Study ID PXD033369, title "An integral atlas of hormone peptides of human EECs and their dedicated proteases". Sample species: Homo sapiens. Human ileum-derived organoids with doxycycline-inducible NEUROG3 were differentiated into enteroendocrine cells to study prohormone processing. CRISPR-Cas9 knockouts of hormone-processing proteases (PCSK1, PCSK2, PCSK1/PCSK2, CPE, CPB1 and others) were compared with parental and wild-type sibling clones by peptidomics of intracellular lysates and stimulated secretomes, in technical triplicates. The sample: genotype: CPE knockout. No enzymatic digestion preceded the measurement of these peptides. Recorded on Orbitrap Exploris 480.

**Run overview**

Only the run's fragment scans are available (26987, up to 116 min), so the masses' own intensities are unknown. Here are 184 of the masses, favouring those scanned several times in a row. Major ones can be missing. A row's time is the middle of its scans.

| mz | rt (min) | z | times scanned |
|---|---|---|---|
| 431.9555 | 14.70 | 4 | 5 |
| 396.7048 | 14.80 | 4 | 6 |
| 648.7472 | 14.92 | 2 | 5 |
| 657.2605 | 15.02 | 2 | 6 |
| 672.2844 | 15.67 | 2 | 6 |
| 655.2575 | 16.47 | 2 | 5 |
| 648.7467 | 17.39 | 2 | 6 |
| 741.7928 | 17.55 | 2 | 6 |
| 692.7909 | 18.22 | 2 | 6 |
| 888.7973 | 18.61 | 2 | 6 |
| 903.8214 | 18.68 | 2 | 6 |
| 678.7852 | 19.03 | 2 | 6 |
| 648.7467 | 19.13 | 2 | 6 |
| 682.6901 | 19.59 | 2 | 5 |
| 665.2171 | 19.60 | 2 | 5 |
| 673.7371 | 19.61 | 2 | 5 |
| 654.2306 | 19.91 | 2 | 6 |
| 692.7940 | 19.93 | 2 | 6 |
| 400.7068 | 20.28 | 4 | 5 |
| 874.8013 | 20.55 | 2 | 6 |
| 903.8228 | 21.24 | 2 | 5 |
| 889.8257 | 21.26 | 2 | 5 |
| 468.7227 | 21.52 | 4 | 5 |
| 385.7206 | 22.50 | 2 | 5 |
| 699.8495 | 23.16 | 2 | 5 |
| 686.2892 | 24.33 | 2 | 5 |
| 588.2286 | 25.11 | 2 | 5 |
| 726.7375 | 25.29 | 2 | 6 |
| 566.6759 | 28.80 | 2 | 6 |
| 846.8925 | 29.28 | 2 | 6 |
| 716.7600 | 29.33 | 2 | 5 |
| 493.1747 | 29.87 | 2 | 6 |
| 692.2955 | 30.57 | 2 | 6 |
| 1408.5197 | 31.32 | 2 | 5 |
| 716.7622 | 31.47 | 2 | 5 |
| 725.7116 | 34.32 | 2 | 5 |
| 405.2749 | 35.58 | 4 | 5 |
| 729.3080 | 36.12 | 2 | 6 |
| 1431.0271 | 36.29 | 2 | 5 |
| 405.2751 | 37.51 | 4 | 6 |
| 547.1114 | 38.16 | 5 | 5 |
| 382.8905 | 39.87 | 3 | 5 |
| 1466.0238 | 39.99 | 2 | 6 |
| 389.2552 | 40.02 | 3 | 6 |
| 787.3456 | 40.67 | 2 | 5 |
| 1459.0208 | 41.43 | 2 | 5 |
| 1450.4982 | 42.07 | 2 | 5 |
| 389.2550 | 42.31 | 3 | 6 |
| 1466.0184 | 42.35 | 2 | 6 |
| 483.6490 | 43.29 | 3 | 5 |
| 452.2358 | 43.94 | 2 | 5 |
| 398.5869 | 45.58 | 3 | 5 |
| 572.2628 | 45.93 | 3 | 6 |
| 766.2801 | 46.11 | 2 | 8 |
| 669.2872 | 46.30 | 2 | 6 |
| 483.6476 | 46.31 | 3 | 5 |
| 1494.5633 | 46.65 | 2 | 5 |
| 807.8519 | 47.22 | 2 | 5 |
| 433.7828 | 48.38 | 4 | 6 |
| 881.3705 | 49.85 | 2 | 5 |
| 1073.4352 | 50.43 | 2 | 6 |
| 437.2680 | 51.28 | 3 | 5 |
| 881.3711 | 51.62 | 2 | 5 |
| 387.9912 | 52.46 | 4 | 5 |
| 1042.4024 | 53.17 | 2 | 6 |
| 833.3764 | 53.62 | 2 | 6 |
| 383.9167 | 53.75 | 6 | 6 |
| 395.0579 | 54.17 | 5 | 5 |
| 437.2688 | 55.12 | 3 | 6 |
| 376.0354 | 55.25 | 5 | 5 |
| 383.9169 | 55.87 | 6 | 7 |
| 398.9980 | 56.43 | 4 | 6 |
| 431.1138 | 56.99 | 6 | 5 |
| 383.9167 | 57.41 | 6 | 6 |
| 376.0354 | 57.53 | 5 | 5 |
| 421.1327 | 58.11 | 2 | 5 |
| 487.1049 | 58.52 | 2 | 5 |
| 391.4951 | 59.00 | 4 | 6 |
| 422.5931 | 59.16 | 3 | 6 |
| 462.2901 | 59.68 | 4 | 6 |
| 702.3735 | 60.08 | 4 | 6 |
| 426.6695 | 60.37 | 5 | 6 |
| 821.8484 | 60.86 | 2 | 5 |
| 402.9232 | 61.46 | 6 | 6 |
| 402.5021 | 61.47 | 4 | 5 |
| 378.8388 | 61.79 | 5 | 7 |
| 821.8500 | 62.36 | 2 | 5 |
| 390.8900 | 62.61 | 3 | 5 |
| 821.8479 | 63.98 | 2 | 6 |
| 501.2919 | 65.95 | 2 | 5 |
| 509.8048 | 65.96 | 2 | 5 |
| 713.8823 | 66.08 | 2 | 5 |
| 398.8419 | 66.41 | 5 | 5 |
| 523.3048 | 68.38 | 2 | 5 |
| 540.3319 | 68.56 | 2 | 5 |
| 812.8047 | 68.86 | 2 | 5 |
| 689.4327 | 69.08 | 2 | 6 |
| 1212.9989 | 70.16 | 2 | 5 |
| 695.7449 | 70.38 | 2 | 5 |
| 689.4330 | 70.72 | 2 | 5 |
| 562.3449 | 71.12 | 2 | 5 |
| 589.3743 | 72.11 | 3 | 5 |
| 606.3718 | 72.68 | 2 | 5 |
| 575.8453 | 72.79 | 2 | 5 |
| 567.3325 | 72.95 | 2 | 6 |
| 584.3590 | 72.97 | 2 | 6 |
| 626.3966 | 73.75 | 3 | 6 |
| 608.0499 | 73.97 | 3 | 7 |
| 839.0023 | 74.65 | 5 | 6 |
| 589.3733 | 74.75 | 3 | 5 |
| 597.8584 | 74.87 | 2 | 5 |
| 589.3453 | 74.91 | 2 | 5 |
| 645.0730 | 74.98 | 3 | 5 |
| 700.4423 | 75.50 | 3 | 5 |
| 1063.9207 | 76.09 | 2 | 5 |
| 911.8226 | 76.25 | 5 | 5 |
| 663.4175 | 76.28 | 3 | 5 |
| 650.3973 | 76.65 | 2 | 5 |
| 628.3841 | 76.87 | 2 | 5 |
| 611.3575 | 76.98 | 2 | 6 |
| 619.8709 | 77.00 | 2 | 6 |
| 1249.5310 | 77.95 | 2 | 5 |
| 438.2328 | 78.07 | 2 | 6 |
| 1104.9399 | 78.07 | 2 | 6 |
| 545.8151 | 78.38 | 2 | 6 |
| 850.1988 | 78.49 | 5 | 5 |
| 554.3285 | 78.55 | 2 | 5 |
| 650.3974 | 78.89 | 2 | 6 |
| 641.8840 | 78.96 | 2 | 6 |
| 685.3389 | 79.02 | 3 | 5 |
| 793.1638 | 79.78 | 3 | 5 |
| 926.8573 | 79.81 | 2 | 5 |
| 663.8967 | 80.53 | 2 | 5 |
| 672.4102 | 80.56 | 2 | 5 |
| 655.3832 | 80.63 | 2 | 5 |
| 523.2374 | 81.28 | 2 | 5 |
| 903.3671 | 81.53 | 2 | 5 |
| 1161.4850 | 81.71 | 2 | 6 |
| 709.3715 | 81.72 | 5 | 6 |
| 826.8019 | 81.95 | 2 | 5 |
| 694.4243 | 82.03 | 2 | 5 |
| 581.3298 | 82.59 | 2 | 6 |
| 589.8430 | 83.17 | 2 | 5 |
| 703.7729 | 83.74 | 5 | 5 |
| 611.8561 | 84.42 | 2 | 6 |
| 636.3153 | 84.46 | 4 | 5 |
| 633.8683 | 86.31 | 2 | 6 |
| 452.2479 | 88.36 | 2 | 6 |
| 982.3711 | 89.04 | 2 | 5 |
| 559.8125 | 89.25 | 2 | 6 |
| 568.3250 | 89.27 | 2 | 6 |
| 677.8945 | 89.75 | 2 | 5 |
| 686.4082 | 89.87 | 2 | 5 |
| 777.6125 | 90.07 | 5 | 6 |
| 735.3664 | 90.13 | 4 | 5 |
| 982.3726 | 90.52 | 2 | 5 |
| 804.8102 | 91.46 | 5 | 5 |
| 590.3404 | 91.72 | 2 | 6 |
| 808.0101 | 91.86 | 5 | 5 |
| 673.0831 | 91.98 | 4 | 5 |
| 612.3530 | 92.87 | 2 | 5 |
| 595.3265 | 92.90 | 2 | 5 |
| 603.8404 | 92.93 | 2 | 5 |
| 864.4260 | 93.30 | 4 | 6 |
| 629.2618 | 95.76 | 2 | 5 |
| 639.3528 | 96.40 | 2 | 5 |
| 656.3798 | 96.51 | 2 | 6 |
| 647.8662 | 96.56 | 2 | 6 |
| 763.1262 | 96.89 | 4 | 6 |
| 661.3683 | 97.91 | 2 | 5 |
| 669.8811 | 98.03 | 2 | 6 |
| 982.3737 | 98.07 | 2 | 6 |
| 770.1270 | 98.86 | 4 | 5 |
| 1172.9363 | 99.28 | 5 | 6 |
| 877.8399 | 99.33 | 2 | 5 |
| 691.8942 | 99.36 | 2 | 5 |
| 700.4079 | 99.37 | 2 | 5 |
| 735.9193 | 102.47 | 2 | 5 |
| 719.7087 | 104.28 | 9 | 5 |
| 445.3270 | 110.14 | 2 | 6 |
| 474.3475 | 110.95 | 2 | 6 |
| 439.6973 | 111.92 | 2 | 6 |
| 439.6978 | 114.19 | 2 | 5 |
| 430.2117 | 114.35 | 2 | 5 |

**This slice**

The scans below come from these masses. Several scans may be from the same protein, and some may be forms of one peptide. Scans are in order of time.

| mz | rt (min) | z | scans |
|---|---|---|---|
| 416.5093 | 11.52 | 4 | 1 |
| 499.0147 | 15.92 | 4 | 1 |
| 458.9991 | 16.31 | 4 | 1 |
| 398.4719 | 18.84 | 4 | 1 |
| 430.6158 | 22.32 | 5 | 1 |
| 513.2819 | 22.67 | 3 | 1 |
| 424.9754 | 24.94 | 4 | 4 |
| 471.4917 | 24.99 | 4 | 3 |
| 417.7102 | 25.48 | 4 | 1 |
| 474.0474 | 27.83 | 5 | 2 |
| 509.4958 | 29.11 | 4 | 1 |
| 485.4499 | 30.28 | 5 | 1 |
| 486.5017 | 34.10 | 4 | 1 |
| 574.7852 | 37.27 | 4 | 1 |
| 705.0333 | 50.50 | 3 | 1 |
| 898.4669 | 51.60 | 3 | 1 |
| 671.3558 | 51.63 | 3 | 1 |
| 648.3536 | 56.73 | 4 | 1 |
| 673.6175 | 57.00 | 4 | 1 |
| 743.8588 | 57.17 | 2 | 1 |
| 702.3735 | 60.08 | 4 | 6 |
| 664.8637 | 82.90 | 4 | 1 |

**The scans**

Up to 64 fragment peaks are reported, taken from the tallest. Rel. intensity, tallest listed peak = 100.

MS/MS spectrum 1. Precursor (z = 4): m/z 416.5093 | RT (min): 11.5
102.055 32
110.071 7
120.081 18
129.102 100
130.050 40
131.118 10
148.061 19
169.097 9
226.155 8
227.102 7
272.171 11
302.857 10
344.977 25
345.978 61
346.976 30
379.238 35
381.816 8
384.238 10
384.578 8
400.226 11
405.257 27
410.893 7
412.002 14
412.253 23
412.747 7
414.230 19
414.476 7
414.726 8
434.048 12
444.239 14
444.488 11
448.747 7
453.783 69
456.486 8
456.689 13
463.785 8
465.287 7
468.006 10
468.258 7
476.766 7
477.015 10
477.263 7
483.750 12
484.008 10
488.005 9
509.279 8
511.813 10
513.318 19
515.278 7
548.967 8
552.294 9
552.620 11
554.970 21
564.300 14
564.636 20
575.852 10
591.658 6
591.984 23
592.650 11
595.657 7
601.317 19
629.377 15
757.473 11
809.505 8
Peak labels:
mz,ion
272.171,y2+
400.226,y3+
513.318,y4+
809.505,y7+
405.257,y7++
453.783,y8++
302.857,y8+++
629.377,b5+
757.473,b6+
379.238,b6++
511.813,b9++
575.852,b10++
384.238,b10+++
412.002,parent-H2O++++
412.253,parent-NH3++++
102.055,imm(E)
Peptide call: RKESKKPPAKLQPR
Reliability: 99%
Other possibilities: nothing close
Source protein: Appetite-regulating hormone (GHRL, Q9UBU3)

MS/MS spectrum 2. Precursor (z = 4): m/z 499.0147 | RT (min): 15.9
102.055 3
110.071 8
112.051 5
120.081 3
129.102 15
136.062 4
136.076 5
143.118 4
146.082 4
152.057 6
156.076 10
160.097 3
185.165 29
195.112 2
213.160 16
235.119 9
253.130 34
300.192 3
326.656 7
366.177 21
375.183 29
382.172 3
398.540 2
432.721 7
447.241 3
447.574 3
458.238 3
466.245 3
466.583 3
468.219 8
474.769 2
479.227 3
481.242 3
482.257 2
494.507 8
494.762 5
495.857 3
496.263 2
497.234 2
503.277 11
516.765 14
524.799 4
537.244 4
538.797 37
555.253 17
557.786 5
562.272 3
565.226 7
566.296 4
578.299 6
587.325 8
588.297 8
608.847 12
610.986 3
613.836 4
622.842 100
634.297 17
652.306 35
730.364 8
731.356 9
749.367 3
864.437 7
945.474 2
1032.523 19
Peak labels:
mz,ion
156.076,y1+
253.130,y2+
468.219,y5+
555.253,y6+
652.306,y7+
326.656,y7++
375.183,y8++
213.160,b2+
300.192,b3+
474.769,b9++
503.277,b10++
538.797,b11++
587.325,b12++
622.842,b13++
235.119,y2-H2O+
537.244,y6-H2O+
634.297,y7-H2O+
731.356,y8-H2O+
366.177,y8-H2O++
613.836,b13-H2O++
185.165,a2+
494.507,parent-H2O++++
494.762,parent-NH3++++
195.112,internal PP
497.234,internal PPSGSA
562.272,internal PQAHGA
110.071,imm(H)
Peptide call: LVSSKPQAHGAPAPPSGSAPH
Reliability: 99%
Other possibilities: nothing close
Source protein: Pro-adrenomedullin (ADM, P35318)

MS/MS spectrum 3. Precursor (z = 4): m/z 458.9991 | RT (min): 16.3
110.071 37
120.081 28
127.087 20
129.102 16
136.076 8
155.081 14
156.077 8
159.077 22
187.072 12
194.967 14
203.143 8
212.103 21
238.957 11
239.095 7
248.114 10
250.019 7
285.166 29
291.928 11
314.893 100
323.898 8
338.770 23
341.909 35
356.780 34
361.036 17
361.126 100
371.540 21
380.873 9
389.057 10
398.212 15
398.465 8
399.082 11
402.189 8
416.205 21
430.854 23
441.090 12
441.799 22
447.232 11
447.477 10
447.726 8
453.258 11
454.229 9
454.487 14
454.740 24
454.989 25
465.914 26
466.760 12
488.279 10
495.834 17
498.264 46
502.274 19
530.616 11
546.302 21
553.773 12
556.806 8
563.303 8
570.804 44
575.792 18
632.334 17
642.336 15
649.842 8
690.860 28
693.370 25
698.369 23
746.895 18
Peak labels:
mz,ion
447.232,y4+
546.302,y5+
693.370,y6+
642.336,y11++
690.860,y12++
285.166,b2+
453.258,b4+
466.760,b8++
502.274,b9++
570.804,b10++
380.873,b10+++
454.487,parent-H2O++++
454.740,parent-NH3++++
110.071,imm(H)
120.081,imm(F)
454.989,parent-NH3++++ isotope
Peptide call: RQPAPPREAHFVRTNG
Reliability: 99%
Other possibilities: nothing close
Source protein: Large ribosomal subunit protein eL21 (RPL21, P46778)

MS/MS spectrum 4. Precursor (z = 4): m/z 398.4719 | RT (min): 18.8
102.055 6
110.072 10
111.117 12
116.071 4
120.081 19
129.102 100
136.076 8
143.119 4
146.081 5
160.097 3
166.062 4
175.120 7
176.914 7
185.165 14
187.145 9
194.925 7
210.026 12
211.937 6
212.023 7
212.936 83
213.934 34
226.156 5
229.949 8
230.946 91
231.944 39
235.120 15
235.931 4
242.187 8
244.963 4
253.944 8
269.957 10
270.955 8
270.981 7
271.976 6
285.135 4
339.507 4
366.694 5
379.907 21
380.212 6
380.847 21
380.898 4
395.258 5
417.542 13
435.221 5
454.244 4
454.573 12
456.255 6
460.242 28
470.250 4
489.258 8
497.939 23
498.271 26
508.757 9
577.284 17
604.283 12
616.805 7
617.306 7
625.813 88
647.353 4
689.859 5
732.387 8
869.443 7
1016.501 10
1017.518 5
Peak labels:
mz,ion
175.120,y1+
489.258,y3+
604.283,y4+
732.387,y5+
366.694,y5++
869.443,y6+
435.221,y6++
1016.501,y7+
508.757,y7++
339.507,y7+++
577.284,y8++
625.813,y9++
417.542,y9+++
689.859,y10++
460.242,y10+++
497.939,y11+++
616.805,y9-H2O++
617.306,y9-NH3++
185.165,a2+
110.072,imm(H)
120.081,imm(F)
498.271,y11+++ isotope
Peptide call: VLKPHFHKDWQR
Reliability: 99%
Other possibilities: nothing close
Source protein: Large ribosomal subunit protein eL13 (RPL13, P26373)

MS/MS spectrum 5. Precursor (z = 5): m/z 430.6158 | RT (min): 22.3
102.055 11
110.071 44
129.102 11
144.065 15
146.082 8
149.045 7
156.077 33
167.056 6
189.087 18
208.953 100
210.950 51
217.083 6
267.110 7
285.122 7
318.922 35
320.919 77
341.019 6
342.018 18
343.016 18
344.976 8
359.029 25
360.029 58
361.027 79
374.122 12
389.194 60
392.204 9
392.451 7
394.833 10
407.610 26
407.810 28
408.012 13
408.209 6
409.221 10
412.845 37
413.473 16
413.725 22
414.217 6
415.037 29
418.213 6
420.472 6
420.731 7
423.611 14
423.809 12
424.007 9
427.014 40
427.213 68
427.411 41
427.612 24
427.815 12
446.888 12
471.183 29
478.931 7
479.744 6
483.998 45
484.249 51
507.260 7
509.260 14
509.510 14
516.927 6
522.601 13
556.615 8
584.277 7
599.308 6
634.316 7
Peak labels:
mz,ion
156.077,y1+
285.122,y2+
471.183,y4+
584.277,y5+
634.316,y10++
446.888,y11+++
556.615,y14+++
599.308,y15+++
407.610,y17^5
217.083,b2+
484.249,b12+++
522.601,b13+++
267.110,y2-H2O+
189.087,a2+
427.014,parent-H2O^5
427.213,parent-NH3^5
102.055,imm(E)
110.071,imm(H)
407.810,y17^5 isotope
408.012,y17^5 2nd isotope
408.209,y17^5 3rd isotope
427.411,parent-NH3^5 isotope
427.612,parent-NH3^5 2nd isotope
427.815,parent-NH3^5 3rd isotope
Peptide call: DTHKSEIAHRFKDLGEEH
Reliability: 99%
Other possibilities: nothing close
Source protein: Albumin (ALB, P02769, Bos taurus), a common contaminant

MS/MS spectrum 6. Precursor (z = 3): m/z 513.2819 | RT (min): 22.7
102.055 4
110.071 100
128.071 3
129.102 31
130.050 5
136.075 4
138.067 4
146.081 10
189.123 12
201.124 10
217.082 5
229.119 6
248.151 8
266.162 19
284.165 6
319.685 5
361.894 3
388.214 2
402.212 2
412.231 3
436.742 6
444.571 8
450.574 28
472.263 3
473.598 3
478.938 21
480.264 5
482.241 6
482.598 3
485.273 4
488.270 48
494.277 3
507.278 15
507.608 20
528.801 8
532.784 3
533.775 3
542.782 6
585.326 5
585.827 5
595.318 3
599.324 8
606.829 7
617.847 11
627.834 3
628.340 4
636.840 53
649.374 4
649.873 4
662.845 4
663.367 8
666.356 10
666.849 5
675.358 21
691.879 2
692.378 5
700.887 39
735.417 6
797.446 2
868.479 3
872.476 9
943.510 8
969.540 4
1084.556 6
Peak labels:
mz,ion
189.123,y2+
735.417,y6+
872.476,y7+
436.742,y7++
943.510,y8+
472.263,y8++
528.801,y9++
636.840,y11++
700.887,y12++
266.162,b2+
482.241,b4+
595.318,b5+
666.356,b6+
402.212,b7++
480.264,b8++
617.847,b10++
675.358,b11++
627.834,y11-H2O++
691.879,y12-H2O++
692.378,y12-NH3++
248.151,b2-H2O+
666.849,b11-NH3++
507.278,parent-H2O+++
507.608,parent-NH3+++
201.124,internal DL-CO
217.082,internal SE
229.119,internal DL
102.055,imm(E)
110.071,imm(H)
628.340,y11-H2O++ isotope
Peptide call: HKSEIAHRFKDLG
Reliability: 99%
Other possibilities: nothing close
Source protein: Albumin (ALB, P02769, Bos taurus), a common contaminant

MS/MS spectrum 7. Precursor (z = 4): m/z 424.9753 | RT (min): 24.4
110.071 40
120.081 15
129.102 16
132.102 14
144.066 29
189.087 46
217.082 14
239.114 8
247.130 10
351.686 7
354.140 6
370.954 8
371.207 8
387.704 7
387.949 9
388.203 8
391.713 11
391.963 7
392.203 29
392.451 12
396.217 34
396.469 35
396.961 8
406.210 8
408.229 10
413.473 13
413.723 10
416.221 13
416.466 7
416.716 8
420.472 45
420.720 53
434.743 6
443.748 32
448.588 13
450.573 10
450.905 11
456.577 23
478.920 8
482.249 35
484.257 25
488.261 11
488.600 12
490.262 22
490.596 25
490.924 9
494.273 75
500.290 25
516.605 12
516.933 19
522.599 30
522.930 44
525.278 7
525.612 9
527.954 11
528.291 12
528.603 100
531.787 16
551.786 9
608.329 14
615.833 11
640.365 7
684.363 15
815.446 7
Against scan 5, the neutral mass is about 452.17 Da lighter. The peaks in common include that scan's b2+, b12+++ and b13+++. Shifted by that mass, divided by the ion's charge: that scan's y5+ to 132.102 (y1+ here), y10++ to 408.229 (y6++ here), y15+++ to 448.588 (y11+++ here).
Peak labels:
mz,ion
132.102,y1+
247.130,y2+
815.446,y6+
408.229,y6++
443.748,y7++
500.290,y8++
608.329,y10++
448.588,y11+++
494.273,y12+++
370.954,y12++++
527.954,y13+++
396.217,y13++++
217.082,b2+
354.140,b3+
484.257,b12+++
522.599,b13+++
434.743,y7-H2O++
189.087,a2+
420.472,parent-H2O++++
420.720,parent-NH3++++
239.114,internal TH
110.071,imm(H)
120.081,imm(F)
371.207,y12++++ isotope
396.469,y13++++ isotope
522.930,b13+++ isotope
528.291,y13+++ isotope
Peptide call: DTHKSEIAHRFKDL
Reliability: 99%
Other possibilities: nothing close
Source protein: Albumin (ALB, P02769, Bos taurus), a common contaminant

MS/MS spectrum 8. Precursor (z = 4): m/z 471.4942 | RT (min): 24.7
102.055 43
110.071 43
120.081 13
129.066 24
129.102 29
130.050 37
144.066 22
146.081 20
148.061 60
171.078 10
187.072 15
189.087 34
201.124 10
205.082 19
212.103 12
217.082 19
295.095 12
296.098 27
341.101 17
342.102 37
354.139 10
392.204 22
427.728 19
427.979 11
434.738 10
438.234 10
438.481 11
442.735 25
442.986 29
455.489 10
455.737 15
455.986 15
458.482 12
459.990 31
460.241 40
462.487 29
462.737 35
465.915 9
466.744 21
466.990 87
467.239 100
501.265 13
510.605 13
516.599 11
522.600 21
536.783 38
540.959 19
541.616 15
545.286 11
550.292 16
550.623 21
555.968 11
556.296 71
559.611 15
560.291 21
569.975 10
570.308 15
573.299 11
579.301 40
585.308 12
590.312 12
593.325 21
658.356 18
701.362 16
Relative to scan 7, the neutral mass is about 186.08 Da heavier. Shared peaks include scan 7's b2+, b3+ and b13+++. Moved by the same mass, divided by the ion's charge: scan 7's y6++ to 501.265 (y8++ here), y7++ to 536.783 (y9++ here), y8++ to 593.325 (y10++ here), y10++ to 701.362 (y12++ here), y11+++ to 510.605 (y13+++ here).
Peak labels:
mz,ion
148.061,y1+
205.082,y2+
501.265,y8++
536.783,y9++
593.325,y10++
701.362,y12++
510.605,y13+++
556.296,y14+++
442.735,y15++++
217.082,b2+
354.139,b3+
522.600,b13+++
560.291,b14+++
579.301,b15+++
130.050,y1-H2O+
187.072,y2-H2O+
189.087,a2+
466.990,parent-H2O++++
467.239,parent-NH3++++
102.055,imm(E)
110.071,imm(H)
120.081,imm(F)
442.986,y15++++ isotope
Peptide call: DTHKSEIAHRFKDLGE
Reliability: 99%
Other possibilities: nothing close
Source protein: Albumin (ALB, P02769, Bos taurus), a common contaminant

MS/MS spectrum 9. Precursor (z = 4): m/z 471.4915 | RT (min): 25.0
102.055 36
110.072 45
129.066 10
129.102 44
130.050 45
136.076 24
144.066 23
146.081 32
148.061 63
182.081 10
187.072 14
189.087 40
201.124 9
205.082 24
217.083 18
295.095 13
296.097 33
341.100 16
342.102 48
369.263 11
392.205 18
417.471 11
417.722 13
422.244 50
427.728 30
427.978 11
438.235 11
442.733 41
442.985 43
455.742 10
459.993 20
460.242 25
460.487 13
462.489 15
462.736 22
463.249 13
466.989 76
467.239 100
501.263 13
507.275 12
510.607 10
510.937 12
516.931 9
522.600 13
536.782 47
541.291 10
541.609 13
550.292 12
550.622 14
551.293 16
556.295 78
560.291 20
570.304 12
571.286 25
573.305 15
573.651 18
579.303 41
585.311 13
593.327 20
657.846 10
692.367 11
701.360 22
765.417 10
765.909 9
Same precursor as scan 8 and at about the same time. The peaks in common include scan 8's y2+, y8++, y9++, y10++, y12++, y13+++, y14+++ and y15++++.
Peak labels:
mz,ion
148.061,y1+
205.082,y2+
501.263,y8++
536.782,y9++
593.327,y10++
657.846,y11++
701.360,y12++
510.607,y13+++
556.295,y14+++
417.471,y14++++
442.733,y15++++
217.083,b2+
522.600,b13+++
560.291,b14+++
579.303,b15+++
130.050,y1-H2O+
187.072,y2-H2O+
189.087,a2+
466.989,parent-H2O++++
467.239,parent-NH3++++
102.055,imm(E)
110.072,imm(H)
417.722,y14++++ isotope
442.985,y15++++ isotope
510.937,y13+++ isotope
Peptide call: DTHKSEIAHRFKDLGE
Reliability: 99%
Other possibilities: nothing close
Source protein: Albumin (ALB, P02769, Bos taurus), a common contaminant

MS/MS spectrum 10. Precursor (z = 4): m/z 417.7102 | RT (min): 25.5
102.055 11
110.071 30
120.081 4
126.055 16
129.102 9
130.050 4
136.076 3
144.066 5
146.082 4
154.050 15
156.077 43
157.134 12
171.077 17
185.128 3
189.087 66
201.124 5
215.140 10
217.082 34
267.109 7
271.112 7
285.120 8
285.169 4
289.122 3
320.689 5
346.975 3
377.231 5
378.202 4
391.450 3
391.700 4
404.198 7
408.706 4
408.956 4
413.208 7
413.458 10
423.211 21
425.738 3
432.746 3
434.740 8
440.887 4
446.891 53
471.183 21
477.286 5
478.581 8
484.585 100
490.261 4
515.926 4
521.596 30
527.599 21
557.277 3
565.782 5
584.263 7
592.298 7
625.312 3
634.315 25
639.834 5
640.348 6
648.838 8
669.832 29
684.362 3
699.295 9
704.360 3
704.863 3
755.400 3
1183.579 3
Compared with scan 5, this peptide measures about 481.23 Da lighter. Shared peaks include that scan's y1+, y2+, y4+, y5+, y10++ and y11+++.
Peak labels:
mz,ion
156.077,y1+
285.120,y2+
471.183,y4+
584.263,y5+
699.295,y6+
565.782,y9++
634.315,y10++
423.211,y10+++
669.832,y11++
446.891,y11+++
484.585,y12+++
527.599,y13+++
217.082,b2+
267.109,y2-H2O+
625.312,y10-H2O++
189.087,a2+
413.208,parent-H2O++++
157.134,internal IA-CO
185.128,internal IA
102.055,imm(E)
110.071,imm(H)
120.081,imm(F)
413.458,parent-H2O++++ isotope
Peptide call: SEIAHRFKDLGEEH
Reliability: 99%
Other possibilities: nothing close
Source protein: Albumin (ALB, P02769, Bos taurus), a common contaminant

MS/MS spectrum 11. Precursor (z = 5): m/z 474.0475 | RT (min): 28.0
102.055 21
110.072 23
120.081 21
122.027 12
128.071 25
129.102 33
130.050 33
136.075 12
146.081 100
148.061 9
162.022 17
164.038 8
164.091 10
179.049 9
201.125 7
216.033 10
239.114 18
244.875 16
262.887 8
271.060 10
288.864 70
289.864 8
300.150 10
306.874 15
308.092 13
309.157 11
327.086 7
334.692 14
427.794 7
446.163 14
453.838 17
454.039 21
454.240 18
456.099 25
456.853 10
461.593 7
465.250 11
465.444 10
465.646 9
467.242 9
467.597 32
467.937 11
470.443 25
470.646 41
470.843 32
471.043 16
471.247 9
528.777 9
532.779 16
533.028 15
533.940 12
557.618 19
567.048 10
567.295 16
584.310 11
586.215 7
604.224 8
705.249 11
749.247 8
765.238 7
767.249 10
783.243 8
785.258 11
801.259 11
Peak labels:
mz,ion
309.157,y5++
533.940,y13+++
557.618,y14+++
453.838,y19^5
239.114,b2+
454.240,b4+
300.150,y5-H2O++
470.443,parent-H2O^5
470.646,parent-NH3^5
102.055,imm(E)
110.072,imm(H)
120.081,imm(F)
454.039,y19^5 isotope
470.843,parent-NH3^5 isotope
471.043,parent-NH3^5 2nd isotope
471.247,parent-NH3^5 3rd isotope
Peptide call: THKSEIAHRFKDLGEEHFKG
Reliability: 90%
Other possibilities: nothing close
Source protein: Albumin (ALB, P02769, Bos taurus), a common contaminant

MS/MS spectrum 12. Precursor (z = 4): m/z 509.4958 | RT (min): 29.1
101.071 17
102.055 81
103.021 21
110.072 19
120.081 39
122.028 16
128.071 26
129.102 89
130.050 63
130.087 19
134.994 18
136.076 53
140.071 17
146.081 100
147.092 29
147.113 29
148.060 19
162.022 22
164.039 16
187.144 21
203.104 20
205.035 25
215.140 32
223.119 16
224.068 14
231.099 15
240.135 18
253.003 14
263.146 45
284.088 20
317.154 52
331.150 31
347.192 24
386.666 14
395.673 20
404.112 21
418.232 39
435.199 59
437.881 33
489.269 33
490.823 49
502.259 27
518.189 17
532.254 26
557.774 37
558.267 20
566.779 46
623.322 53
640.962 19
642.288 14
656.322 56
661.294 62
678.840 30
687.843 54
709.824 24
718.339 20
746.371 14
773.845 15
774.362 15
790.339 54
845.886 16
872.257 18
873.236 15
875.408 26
Peak labels:
mz,ion
147.113,y1+
347.192,y3+
418.232,y4+
489.269,y5+
746.371,y7+
875.408,y8+
502.259,y9++
566.779,y10++
623.322,y11++
687.843,y12++
435.199,b3+
532.254,b4+
661.294,b5+
331.150,b5++
790.339,b6+
395.673,b6++
709.824,b11++
773.845,b12++
129.102,y1-H2O+
130.087,y1-NH3+
557.774,y10-H2O++
558.267,y10-NH3++
678.840,y12-H2O++
386.666,b6-H2O++
101.071,imm(Q)
102.055,imm(E)
136.076,imm(Y)
Peptide call: YRDPEEIEKEEQAAAEK
Reliability: 99%
Other possibilities: nothing close
Source protein: Small ribosomal subunit protein uS2B (RPSA2, A0A8I5KQE6) (or a close relative)

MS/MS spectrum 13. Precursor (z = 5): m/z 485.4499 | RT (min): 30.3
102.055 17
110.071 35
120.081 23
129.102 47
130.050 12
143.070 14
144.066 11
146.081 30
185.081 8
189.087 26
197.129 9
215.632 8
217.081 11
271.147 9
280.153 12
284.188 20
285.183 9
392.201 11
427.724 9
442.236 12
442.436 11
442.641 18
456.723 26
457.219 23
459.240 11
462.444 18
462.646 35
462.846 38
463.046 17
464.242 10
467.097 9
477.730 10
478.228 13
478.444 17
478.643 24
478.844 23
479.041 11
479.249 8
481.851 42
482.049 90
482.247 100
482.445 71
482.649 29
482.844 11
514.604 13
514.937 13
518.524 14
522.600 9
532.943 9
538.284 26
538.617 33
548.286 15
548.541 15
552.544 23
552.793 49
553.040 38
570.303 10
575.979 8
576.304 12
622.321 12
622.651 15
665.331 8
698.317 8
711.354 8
Relative to scan 5, the neutral mass is about 274.17 Da heavier. Shared peaks include scan 5's b2+ and b13+++. Moved by the same mass, divided by the ion's charge: scan 5's y11+++ to 538.284 (y13+++ here), y17^5 to 462.444 (y19^5 here).
Peak labels:
mz,ion
215.632,y3++
280.153,y4++
514.604,y12+++
538.284,y13+++
575.979,y14+++
442.236,y18^5
462.444,y19^5
217.081,b2+
698.317,b6+
522.600,b13+++
622.321,b16+++
665.331,b17+++
129.102,y1-NH3+
271.147,y4-H2O++
189.087,a2+
481.851,parent-H2O^5
482.049,parent-NH3^5
102.055,imm(E)
110.071,imm(H)
120.081,imm(F)
442.436,y18^5 isotope
442.641,y18^5 2nd isotope
462.646,y19^5 isotope
462.846,y19^5 2nd isotope
463.046,y19^5 3rd isotope
482.247,parent-NH3^5 isotope
482.445,parent-NH3^5 2nd isotope
482.649,parent-NH3^5 3rd isotope
514.937,y12+++ isotope
538.617,y13+++ isotope
622.651,b16+++ isotope
Peptide call: DTHKSEIAHRFKDLGEEHFK-[-0.9840]
Reliability: 90%
Other possibilities: nothing close
Source protein: Albumin (ALB, P02769, Bos taurus), a common contaminant

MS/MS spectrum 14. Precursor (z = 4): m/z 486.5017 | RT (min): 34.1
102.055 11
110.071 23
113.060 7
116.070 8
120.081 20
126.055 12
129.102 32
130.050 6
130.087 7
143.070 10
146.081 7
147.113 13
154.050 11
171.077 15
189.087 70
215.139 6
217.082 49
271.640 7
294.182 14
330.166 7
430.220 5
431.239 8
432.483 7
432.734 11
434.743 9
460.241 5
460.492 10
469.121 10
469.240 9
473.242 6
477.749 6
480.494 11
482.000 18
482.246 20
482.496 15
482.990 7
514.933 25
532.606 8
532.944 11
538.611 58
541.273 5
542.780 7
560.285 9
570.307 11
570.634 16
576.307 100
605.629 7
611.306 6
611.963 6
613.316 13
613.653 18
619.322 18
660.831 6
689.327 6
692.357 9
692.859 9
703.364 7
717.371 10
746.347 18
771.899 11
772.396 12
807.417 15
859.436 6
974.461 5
Against scan 10, the neutral mass is about 275.17 Da heavier. Shared peaks include that scan's b2+. Shifted by that mass: scan 10's y1+ to 431.239 (y3+ here), y2+ to 560.285 (y4+ here), y4+ to 746.347 (y6+ here), y5+ to 859.436 (y7+ here), y6+ to 974.461 (y8+ here).
Peak labels:
mz,ion
147.113,y1+
294.182,y2+
431.239,y3+
560.285,y4+
689.327,y5+
746.347,y6+
859.436,y7+
430.220,y7++
974.461,y8+
703.364,y11++
771.899,y12++
514.933,y12+++
807.417,y13++
538.611,y13+++
576.307,y14+++
432.483,y14++++
619.322,y15+++
217.082,b2+
330.166,b3+
542.780,b9++
692.357,b12++
129.102,y1-H2O+
130.087,y1-NH3+
271.640,y4-H2O++
189.087,a2+
482.000,parent-H2O++++
482.246,parent-NH3++++
102.055,imm(E)
110.071,imm(H)
120.081,imm(F)
432.734,y14++++ isotope
482.496,parent-NH3++++ isotope
692.859,b12++ isotope
772.396,y12++ isotope
Peptide call: SEIAHRFKDLGEEHFK
Reliability: 99%
Other possibilities: nothing close
Source protein: Albumin (ALB, P02769, Bos taurus), a common contaminant

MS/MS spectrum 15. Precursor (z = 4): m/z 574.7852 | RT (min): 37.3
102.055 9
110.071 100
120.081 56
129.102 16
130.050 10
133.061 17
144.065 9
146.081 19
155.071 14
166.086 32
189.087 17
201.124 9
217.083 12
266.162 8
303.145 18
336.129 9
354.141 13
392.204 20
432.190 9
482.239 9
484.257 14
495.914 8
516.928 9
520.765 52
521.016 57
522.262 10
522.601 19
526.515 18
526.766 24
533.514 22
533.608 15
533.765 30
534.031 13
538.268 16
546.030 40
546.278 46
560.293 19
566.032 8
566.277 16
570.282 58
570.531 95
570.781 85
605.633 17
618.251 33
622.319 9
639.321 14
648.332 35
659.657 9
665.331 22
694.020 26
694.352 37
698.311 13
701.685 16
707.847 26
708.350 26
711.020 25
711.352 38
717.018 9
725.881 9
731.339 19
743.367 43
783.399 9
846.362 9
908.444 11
Against scan 5, the neutral mass is about 147.07 Da heavier. Shared peaks include that scan's b2+, b12+++ and b13+++. Shifted by that mass, divided by the ion's charge: scan 5's y1+ to 303.145 (y2+ here), y2+ to 432.190 (y3+ here), y4+ to 618.251 (y5+ here), y5+ to 731.339 (y6+ here), y10++ to 707.847 (y11++ here).
Peak labels:
mz,ion
166.086,y1+
303.145,y2+
432.190,y3+
618.251,y5+
731.339,y6+
846.362,y7+
639.321,y10++
707.847,y11++
743.367,y12++
495.914,y12+++
533.608,y13+++
605.633,y15+++
648.332,y16+++
694.020,y17+++
520.765,y17++++
546.030,y18++++
217.083,b2+
354.141,b3+
482.239,b4+
698.311,b6+
725.881,b12++
484.257,b12+++
783.399,b13++
522.601,b13+++
560.293,b14+++
622.319,b16+++
665.331,b17+++
711.020,b18+++
336.129,b3-H2O+
189.087,a2+
570.282,parent-H2O++++
570.531,parent-NH3++++
266.162,internal HK
102.055,imm(E)
110.071,imm(H)
120.081,imm(F)
521.016,y17++++ isotope
546.278,y18++++ isotope
570.781,parent-NH3++++ isotope
694.352,y17+++ isotope
708.350,y11++ isotope
711.352,b18+++ isotope
Peptide call: DTHKSEIAHRFKDLGEEHF
Reliability: 99%
Other possibilities: nothing close
Source protein: Albumin (ALB, P02769, Bos taurus), a common contaminant

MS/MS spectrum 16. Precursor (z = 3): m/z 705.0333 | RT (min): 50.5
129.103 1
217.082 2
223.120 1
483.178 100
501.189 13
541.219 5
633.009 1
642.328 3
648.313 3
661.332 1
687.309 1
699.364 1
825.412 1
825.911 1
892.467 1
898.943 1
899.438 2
Relative to scan 14, this peptide measures about 170.10 Da heavier. The peaks in common include that scan's b2+. Moved by the same mass, divided by the ion's charge: scan 14's y13++ to 892.467 (y15++ here), y14+++ to 633.009 (y16+++ here).
Peak labels:
mz,ion
892.467,y15++
633.009,y16+++
217.082,b2+
825.412,b14++
898.943,b15++
899.438,y8-NH3+
699.364,parent-NH3+++
825.911,b14++ isotope
Peptide call: SEIAHRFKDLGEEHFKGL
Reliability: 60%
Other possibilities: nothing close
Source protein: Albumin (ALB, P02769, Bos taurus), a common contaminant, if the peptide is right

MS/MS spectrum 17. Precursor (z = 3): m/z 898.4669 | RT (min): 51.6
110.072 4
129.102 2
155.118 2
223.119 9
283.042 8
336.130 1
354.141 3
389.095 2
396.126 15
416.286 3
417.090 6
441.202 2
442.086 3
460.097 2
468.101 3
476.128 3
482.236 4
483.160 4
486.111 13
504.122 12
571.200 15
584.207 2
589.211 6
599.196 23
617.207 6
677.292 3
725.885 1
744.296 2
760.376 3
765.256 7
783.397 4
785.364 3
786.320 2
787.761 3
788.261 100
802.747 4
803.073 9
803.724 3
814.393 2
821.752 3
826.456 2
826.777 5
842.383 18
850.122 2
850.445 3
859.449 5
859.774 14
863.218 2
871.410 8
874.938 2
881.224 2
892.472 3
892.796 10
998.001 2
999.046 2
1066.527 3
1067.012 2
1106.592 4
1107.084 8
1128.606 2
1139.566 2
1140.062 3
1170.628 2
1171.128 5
Compared with scan 15, this peptide measures about 397.27 Da heavier. The peaks in common include that scan's b3+, b4+, b12++ and b13++. Moved by the same mass: that scan's y6+ to 1128.606 (y10+ here).
Peak labels:
mz,ion
416.286,y4+
1128.606,y10+
1106.592,y19++
1170.628,y20++
354.141,b3+
482.236,b4+
725.885,b12++
783.397,b13++
1139.566,b19++
336.130,b3-H2O+
859.449,b15-H2O++
892.472,parent-H2O+++
892.796,parent-NH3+++
110.072,imm(H)
1107.084,y19++ isotope
1140.062,b19++ isotope
1171.128,y20++ isotope
Peptide call: DTHKSEIAHRFKDLGEEHFKGLV
Reliability: 60%
Other possibilities: nothing close
Source protein: Albumin (ALB, P02769, Bos taurus), a common contaminant, if the peptide is right

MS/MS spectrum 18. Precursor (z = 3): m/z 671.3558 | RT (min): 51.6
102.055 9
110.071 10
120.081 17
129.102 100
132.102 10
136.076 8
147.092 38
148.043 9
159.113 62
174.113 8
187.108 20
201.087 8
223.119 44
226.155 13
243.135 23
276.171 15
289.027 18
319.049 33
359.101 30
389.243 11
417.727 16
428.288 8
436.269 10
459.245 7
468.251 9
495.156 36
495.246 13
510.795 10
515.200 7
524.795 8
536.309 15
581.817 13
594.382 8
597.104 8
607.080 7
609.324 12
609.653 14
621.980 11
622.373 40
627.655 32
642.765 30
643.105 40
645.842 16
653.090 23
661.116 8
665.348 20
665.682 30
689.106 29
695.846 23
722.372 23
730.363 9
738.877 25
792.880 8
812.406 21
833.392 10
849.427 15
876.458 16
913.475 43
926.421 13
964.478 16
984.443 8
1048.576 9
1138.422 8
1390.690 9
Peak labels:
mz,ion
132.102,y1+
389.243,y3+
536.309,y4+
665.348,y5+
722.372,y6+
964.478,y8+
1390.690,y12+
695.846,y12++
792.880,y14++
849.427,y15++
913.475,y16++
609.324,y16+++
187.108,b2+
428.288,b4+
622.373,b6+
417.727,b8++
468.251,b9++
1048.576,b10+
524.795,b10++
581.817,b11++
645.842,b12++
738.877,b14++
812.406,b15++
876.458,b16++
243.135,y2-H2O+
833.392,y7-NH3+
459.245,b9-H2O++
730.363,b14-NH3++
159.113,a2+
665.682,parent-NH3+++
276.171,internal FK
436.269,internal KLGH
102.055,imm(E)
110.071,imm(H)
120.081,imm(F)
609.653,y16+++ isotope
Peptide call: SVKLGHPDTLNQGEFKEL
Reliability: 99%
Other possibilities: nothing close
Source protein: Protein S100-A9 (S100A9, P06702)

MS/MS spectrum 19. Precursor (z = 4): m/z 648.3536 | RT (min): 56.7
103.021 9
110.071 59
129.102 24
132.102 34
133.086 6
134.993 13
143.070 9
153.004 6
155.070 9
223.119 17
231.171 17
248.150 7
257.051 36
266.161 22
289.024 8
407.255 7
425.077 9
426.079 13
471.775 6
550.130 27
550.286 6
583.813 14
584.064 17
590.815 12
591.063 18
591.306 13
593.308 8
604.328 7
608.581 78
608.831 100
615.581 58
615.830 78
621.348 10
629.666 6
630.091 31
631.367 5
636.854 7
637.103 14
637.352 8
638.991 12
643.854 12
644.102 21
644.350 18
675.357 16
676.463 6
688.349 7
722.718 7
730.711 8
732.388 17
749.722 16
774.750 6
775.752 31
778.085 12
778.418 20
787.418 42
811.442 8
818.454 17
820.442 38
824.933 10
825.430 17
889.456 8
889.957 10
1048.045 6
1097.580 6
Peak labels:
mz,ion
132.102,y1+
231.171,y2+
407.255,y7++
471.775,y8++
621.348,y11++
775.752,y20+++
818.454,y21+++
266.161,b2+
675.357,b11++
824.933,b14++
550.286,b14+++
889.456,b15++
593.308,b15+++
638.991,b16+++
730.711,b18+++
749.722,b19+++
787.418,b20+++
820.442,b21+++
248.150,b2-H2O+
608.831,b10-H2O++
643.854,parent-H2O++++
644.102,parent-NH3++++
110.071,imm(H)
644.350,parent-NH3++++ isotope
825.430,b14++ isotope
889.957,b15++ isotope
Peptide call: HKSEIAHRFKDLGEEHFKGLVL
Reliability: 90%
Other possibilities: nothing close
Source protein: Albumin (ALB, P02769, Bos taurus), a common contaminant

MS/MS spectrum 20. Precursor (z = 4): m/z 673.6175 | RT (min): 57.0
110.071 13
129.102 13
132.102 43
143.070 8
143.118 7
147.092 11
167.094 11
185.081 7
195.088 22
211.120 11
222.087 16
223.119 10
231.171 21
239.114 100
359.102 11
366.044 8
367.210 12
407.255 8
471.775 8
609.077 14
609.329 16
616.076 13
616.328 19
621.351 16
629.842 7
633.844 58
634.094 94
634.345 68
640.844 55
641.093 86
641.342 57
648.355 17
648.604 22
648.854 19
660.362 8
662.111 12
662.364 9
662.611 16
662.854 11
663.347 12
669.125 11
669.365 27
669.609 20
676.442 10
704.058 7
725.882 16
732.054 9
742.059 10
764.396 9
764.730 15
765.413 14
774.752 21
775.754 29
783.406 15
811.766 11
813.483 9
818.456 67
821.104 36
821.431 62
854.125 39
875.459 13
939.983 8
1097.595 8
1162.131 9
Relative to scan 19, this peptide measures about 101.06 Da heavier. Recurring here: scan 19's y1+, y2+, y7++, y8++, y11++, y20+++ and y21+++. Moved by the same mass, divided by the ion's charge: scan 19's b2+ to 367.210 (b3+ here), b11++ to 725.882 (b12++ here), b14++ to 875.459 (b15++ here), b15++ to 939.983 (b16++ here), b18+++ to 764.396 (b19+++ here).
Peak labels:
mz,ion
132.102,y1+
231.171,y2+
676.442,y6+
407.255,y7++
471.775,y8++
621.351,y11++
775.754,y20+++
818.456,y21+++
648.355,y22++++
239.114,b2+
367.210,b3+
725.882,b12++
875.459,b15++
939.983,b16++
764.396,b19+++
783.406,b20+++
821.104,b21+++
854.125,b22+++
211.120,a2+
669.125,parent-H2O++++
669.365,parent-NH3++++
110.071,imm(H)
648.604,y22++++ isotope
648.854,y22++++ 2nd isotope
764.730,b19+++ isotope
821.431,b21+++ isotope
Peptide call: THKSEIAHRFKDLGEEHFKGLVL
Reliability: 90%
Other possibilities: nothing close
Source protein: Albumin (ALB, P02769, Bos taurus), a common contaminant

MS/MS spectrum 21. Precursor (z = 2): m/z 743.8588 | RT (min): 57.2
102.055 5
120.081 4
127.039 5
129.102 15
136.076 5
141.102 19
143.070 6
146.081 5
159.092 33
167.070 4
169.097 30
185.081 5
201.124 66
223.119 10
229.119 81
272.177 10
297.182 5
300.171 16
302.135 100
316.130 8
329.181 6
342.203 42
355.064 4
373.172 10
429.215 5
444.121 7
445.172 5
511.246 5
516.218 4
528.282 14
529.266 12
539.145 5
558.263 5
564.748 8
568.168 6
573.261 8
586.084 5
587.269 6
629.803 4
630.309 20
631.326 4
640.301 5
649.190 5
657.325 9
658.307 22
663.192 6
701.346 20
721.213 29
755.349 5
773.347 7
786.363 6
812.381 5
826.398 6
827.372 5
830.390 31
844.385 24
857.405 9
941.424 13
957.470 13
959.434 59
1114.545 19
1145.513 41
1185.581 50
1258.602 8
Peak labels:
mz,ion
302.135,y3+
373.172,y4+
630.309,y6+
701.346,y7+
830.390,y8+
959.434,y9+
1145.513,y10+
573.261,y10++
1258.602,y11+
629.803,y11++
229.119,b2+
342.203,b3+
528.282,b4+
657.325,b5+
786.363,b6+
857.405,b7+
1114.545,b9+
1185.581,b10+
812.381,y8-H2O+
941.424,y9-H2O+
564.748,y10-NH3++
201.124,a2+
141.102,internal AP-CO
169.097,internal AP
272.177,internal LW-CO
300.171,internal LW
316.130,internal WE
329.181,internal EAK
429.215,internal LWE
445.172,internal WEE
102.055,imm(E)
159.092,imm(W)
Peptide call: DILWEEAKEAPAD
Reliability: 99%
Other possibilities: nothing close
Source protein: Appetite-regulating hormone (GHRL, Q9UBU3)

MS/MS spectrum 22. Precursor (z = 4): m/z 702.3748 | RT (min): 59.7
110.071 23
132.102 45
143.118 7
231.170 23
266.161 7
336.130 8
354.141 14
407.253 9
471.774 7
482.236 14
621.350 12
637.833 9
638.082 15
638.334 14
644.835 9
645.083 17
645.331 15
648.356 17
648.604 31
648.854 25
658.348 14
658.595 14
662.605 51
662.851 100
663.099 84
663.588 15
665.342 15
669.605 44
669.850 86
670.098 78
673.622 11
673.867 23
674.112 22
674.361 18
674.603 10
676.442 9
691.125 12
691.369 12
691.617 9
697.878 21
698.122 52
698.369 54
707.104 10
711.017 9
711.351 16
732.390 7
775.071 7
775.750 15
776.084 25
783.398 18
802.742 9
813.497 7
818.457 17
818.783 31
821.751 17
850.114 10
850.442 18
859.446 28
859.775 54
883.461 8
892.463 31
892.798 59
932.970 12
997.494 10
Relative to scan 20, this peptide measures about 115.03 Da heavier. Recurring here: scan 20's y2+, y6+, y7++, y8++, y11++, y20+++, y21+++ and y22++++. Moved by the same mass, divided by the ion's charge: that scan's b2+ to 354.141 (b3+ here), b3+ to 482.236 (b4+ here), b12++ to 783.398 (b13++ here), b15++ to 932.970 (b16++ here), b16++ to 997.494 (b17++ here).
Peak labels:
mz,ion
132.102,y1+
231.170,y2+
676.442,y6+
813.497,y7+
407.253,y7++
471.774,y8++
621.350,y11++
775.750,y20+++
818.457,y21+++
648.356,y22++++
354.141,b3+
482.236,b4+
783.398,b13++
932.970,b16++
997.494,b17++
711.017,b18+++
802.742,b20+++
821.751,b21+++
859.446,b22+++
892.463,b23+++
669.850,y12-H2O++
336.130,b3-H2O+
697.878,parent-H2O++++
698.122,parent-NH3++++
110.071,imm(H)
648.604,y22++++ isotope
648.854,y22++++ 2nd isotope
698.369,parent-NH3++++ isotope
711.351,b18+++ isotope
776.084,y20+++ isotope
859.775,b22+++ isotope
892.798,b23+++ isotope
Peptide call: DTHKSEIAHRFKDLGEEHFKGLVL
Reliability: 90%
Other possibilities: nothing close
Source protein: Albumin (ALB, P02769, Bos taurus), a common contaminant

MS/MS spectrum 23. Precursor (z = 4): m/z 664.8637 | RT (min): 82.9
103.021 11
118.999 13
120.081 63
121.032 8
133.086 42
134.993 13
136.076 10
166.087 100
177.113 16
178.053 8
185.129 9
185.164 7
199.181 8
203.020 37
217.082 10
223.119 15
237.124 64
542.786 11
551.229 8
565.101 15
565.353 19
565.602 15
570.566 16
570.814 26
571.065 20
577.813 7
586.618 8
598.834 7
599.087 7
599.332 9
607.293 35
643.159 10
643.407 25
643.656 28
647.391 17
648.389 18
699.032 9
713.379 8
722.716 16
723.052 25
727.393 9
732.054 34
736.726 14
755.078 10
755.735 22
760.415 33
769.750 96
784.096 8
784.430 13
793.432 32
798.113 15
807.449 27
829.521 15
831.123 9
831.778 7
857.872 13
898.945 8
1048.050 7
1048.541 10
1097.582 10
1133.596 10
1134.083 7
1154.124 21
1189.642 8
Peak labels:
mz,ion
166.087,y1+
237.124,y2+
217.082,b2+
542.786,b9++
599.332,b10++
898.945,b15++
1048.050,b18++
699.032,b18+++
1097.582,b19++
732.054,b19+++
1154.124,b20++
769.750,b20+++
807.449,b21+++
831.123,b22+++
120.081,imm(F)
Peptide call: SEIAHRFKDLGEEHFKGLVLIAF
Reliability: 90%
Other possibilities: nothing close
Source protein: Albumin (ALB, P02769, Bos taurus), a common contaminant

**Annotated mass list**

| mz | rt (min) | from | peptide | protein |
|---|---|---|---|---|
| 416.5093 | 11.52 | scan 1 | RKESKKPPAKLQPR | GHRL |
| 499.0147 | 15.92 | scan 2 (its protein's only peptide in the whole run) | LVSSKPQAHGAPAPPSGSAPH | ADM (rests on one peptide) |
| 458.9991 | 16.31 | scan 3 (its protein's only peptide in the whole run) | RQPAPPREAHFVRTNG | RPL21 (rests on one peptide) |
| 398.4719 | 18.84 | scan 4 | VLKPHFHKDWQR | RPL13 |
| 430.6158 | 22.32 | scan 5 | DTHKSEIAHRFKDLGEEH | ALB of Bos taurus, a contaminant |
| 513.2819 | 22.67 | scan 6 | HKSEIAHRFKDLG | ALB of Bos taurus, a contaminant |
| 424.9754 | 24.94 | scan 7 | DTHKSEIAHRFKDL | ALB of Bos taurus, a contaminant |
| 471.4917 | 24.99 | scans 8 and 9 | DTHKSEIAHRFKDLGE | ALB of Bos taurus, a contaminant |
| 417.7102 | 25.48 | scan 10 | SEIAHRFKDLGEEH | ALB of Bos taurus, a contaminant |
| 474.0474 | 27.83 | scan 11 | THKSEIAHRFKDLGEEHFKG | ALB of Bos taurus, a contaminant |
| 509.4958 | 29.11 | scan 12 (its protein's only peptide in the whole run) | YRDPEEIEKEEQAAAEK | RPSA2 (or a close relative) (rests on one peptide) |
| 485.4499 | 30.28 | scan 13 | DTHKSEIAHRFKDLGEEHFK-[-0.9840] | ALB of Bos taurus, a contaminant |
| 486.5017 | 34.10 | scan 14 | SEIAHRFKDLGEEHFK | ALB of Bos taurus, a contaminant |
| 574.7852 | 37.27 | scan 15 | DTHKSEIAHRFKDLGEEHF | ALB of Bos taurus, a contaminant |
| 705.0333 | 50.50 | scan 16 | SEIAHRFKDLGEEHFKGL (uncertain) | ALB of Bos taurus, a contaminant, if the peptide is right |
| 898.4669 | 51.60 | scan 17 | DTHKSEIAHRFKDLGEEHFKGLV (uncertain) | ALB of Bos taurus, a contaminant, if the peptide is right |
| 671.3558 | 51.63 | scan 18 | SVKLGHPDTLNQGEFKEL | S100A9 |
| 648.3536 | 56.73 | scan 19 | HKSEIAHRFKDLGEEHFKGLVL | ALB of Bos taurus, a contaminant |
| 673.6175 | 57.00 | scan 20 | THKSEIAHRFKDLGEEHFKGLVL | ALB of Bos taurus, a contaminant |
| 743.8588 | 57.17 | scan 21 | DILWEEAKEAPAD | GHRL |
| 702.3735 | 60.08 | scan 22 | DTHKSEIAHRFKDLGEEHFKGLVL | ALB of Bos taurus, a contaminant |
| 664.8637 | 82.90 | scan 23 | SEIAHRFKDLGEEHFKGLVLIAF | ALB of Bos taurus, a contaminant |

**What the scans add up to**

- Scans 1 and 21: 2 peptides of Appetite-regulating hormone (GHRL, Q9UBU3). These scans cover residues 38-51 and 104-116 of its 117 residues.
- Scans 5, 6, 7, 8, 9, 10, 11, 13, 14, 15, 19, 20, 22 and 23: 13 peptides of Albumin (ALB, P02769, Bos taurus), a common contaminant. These scans cover residues 25-51 of its 607 residues. Scans 16 and 17 may belong here too.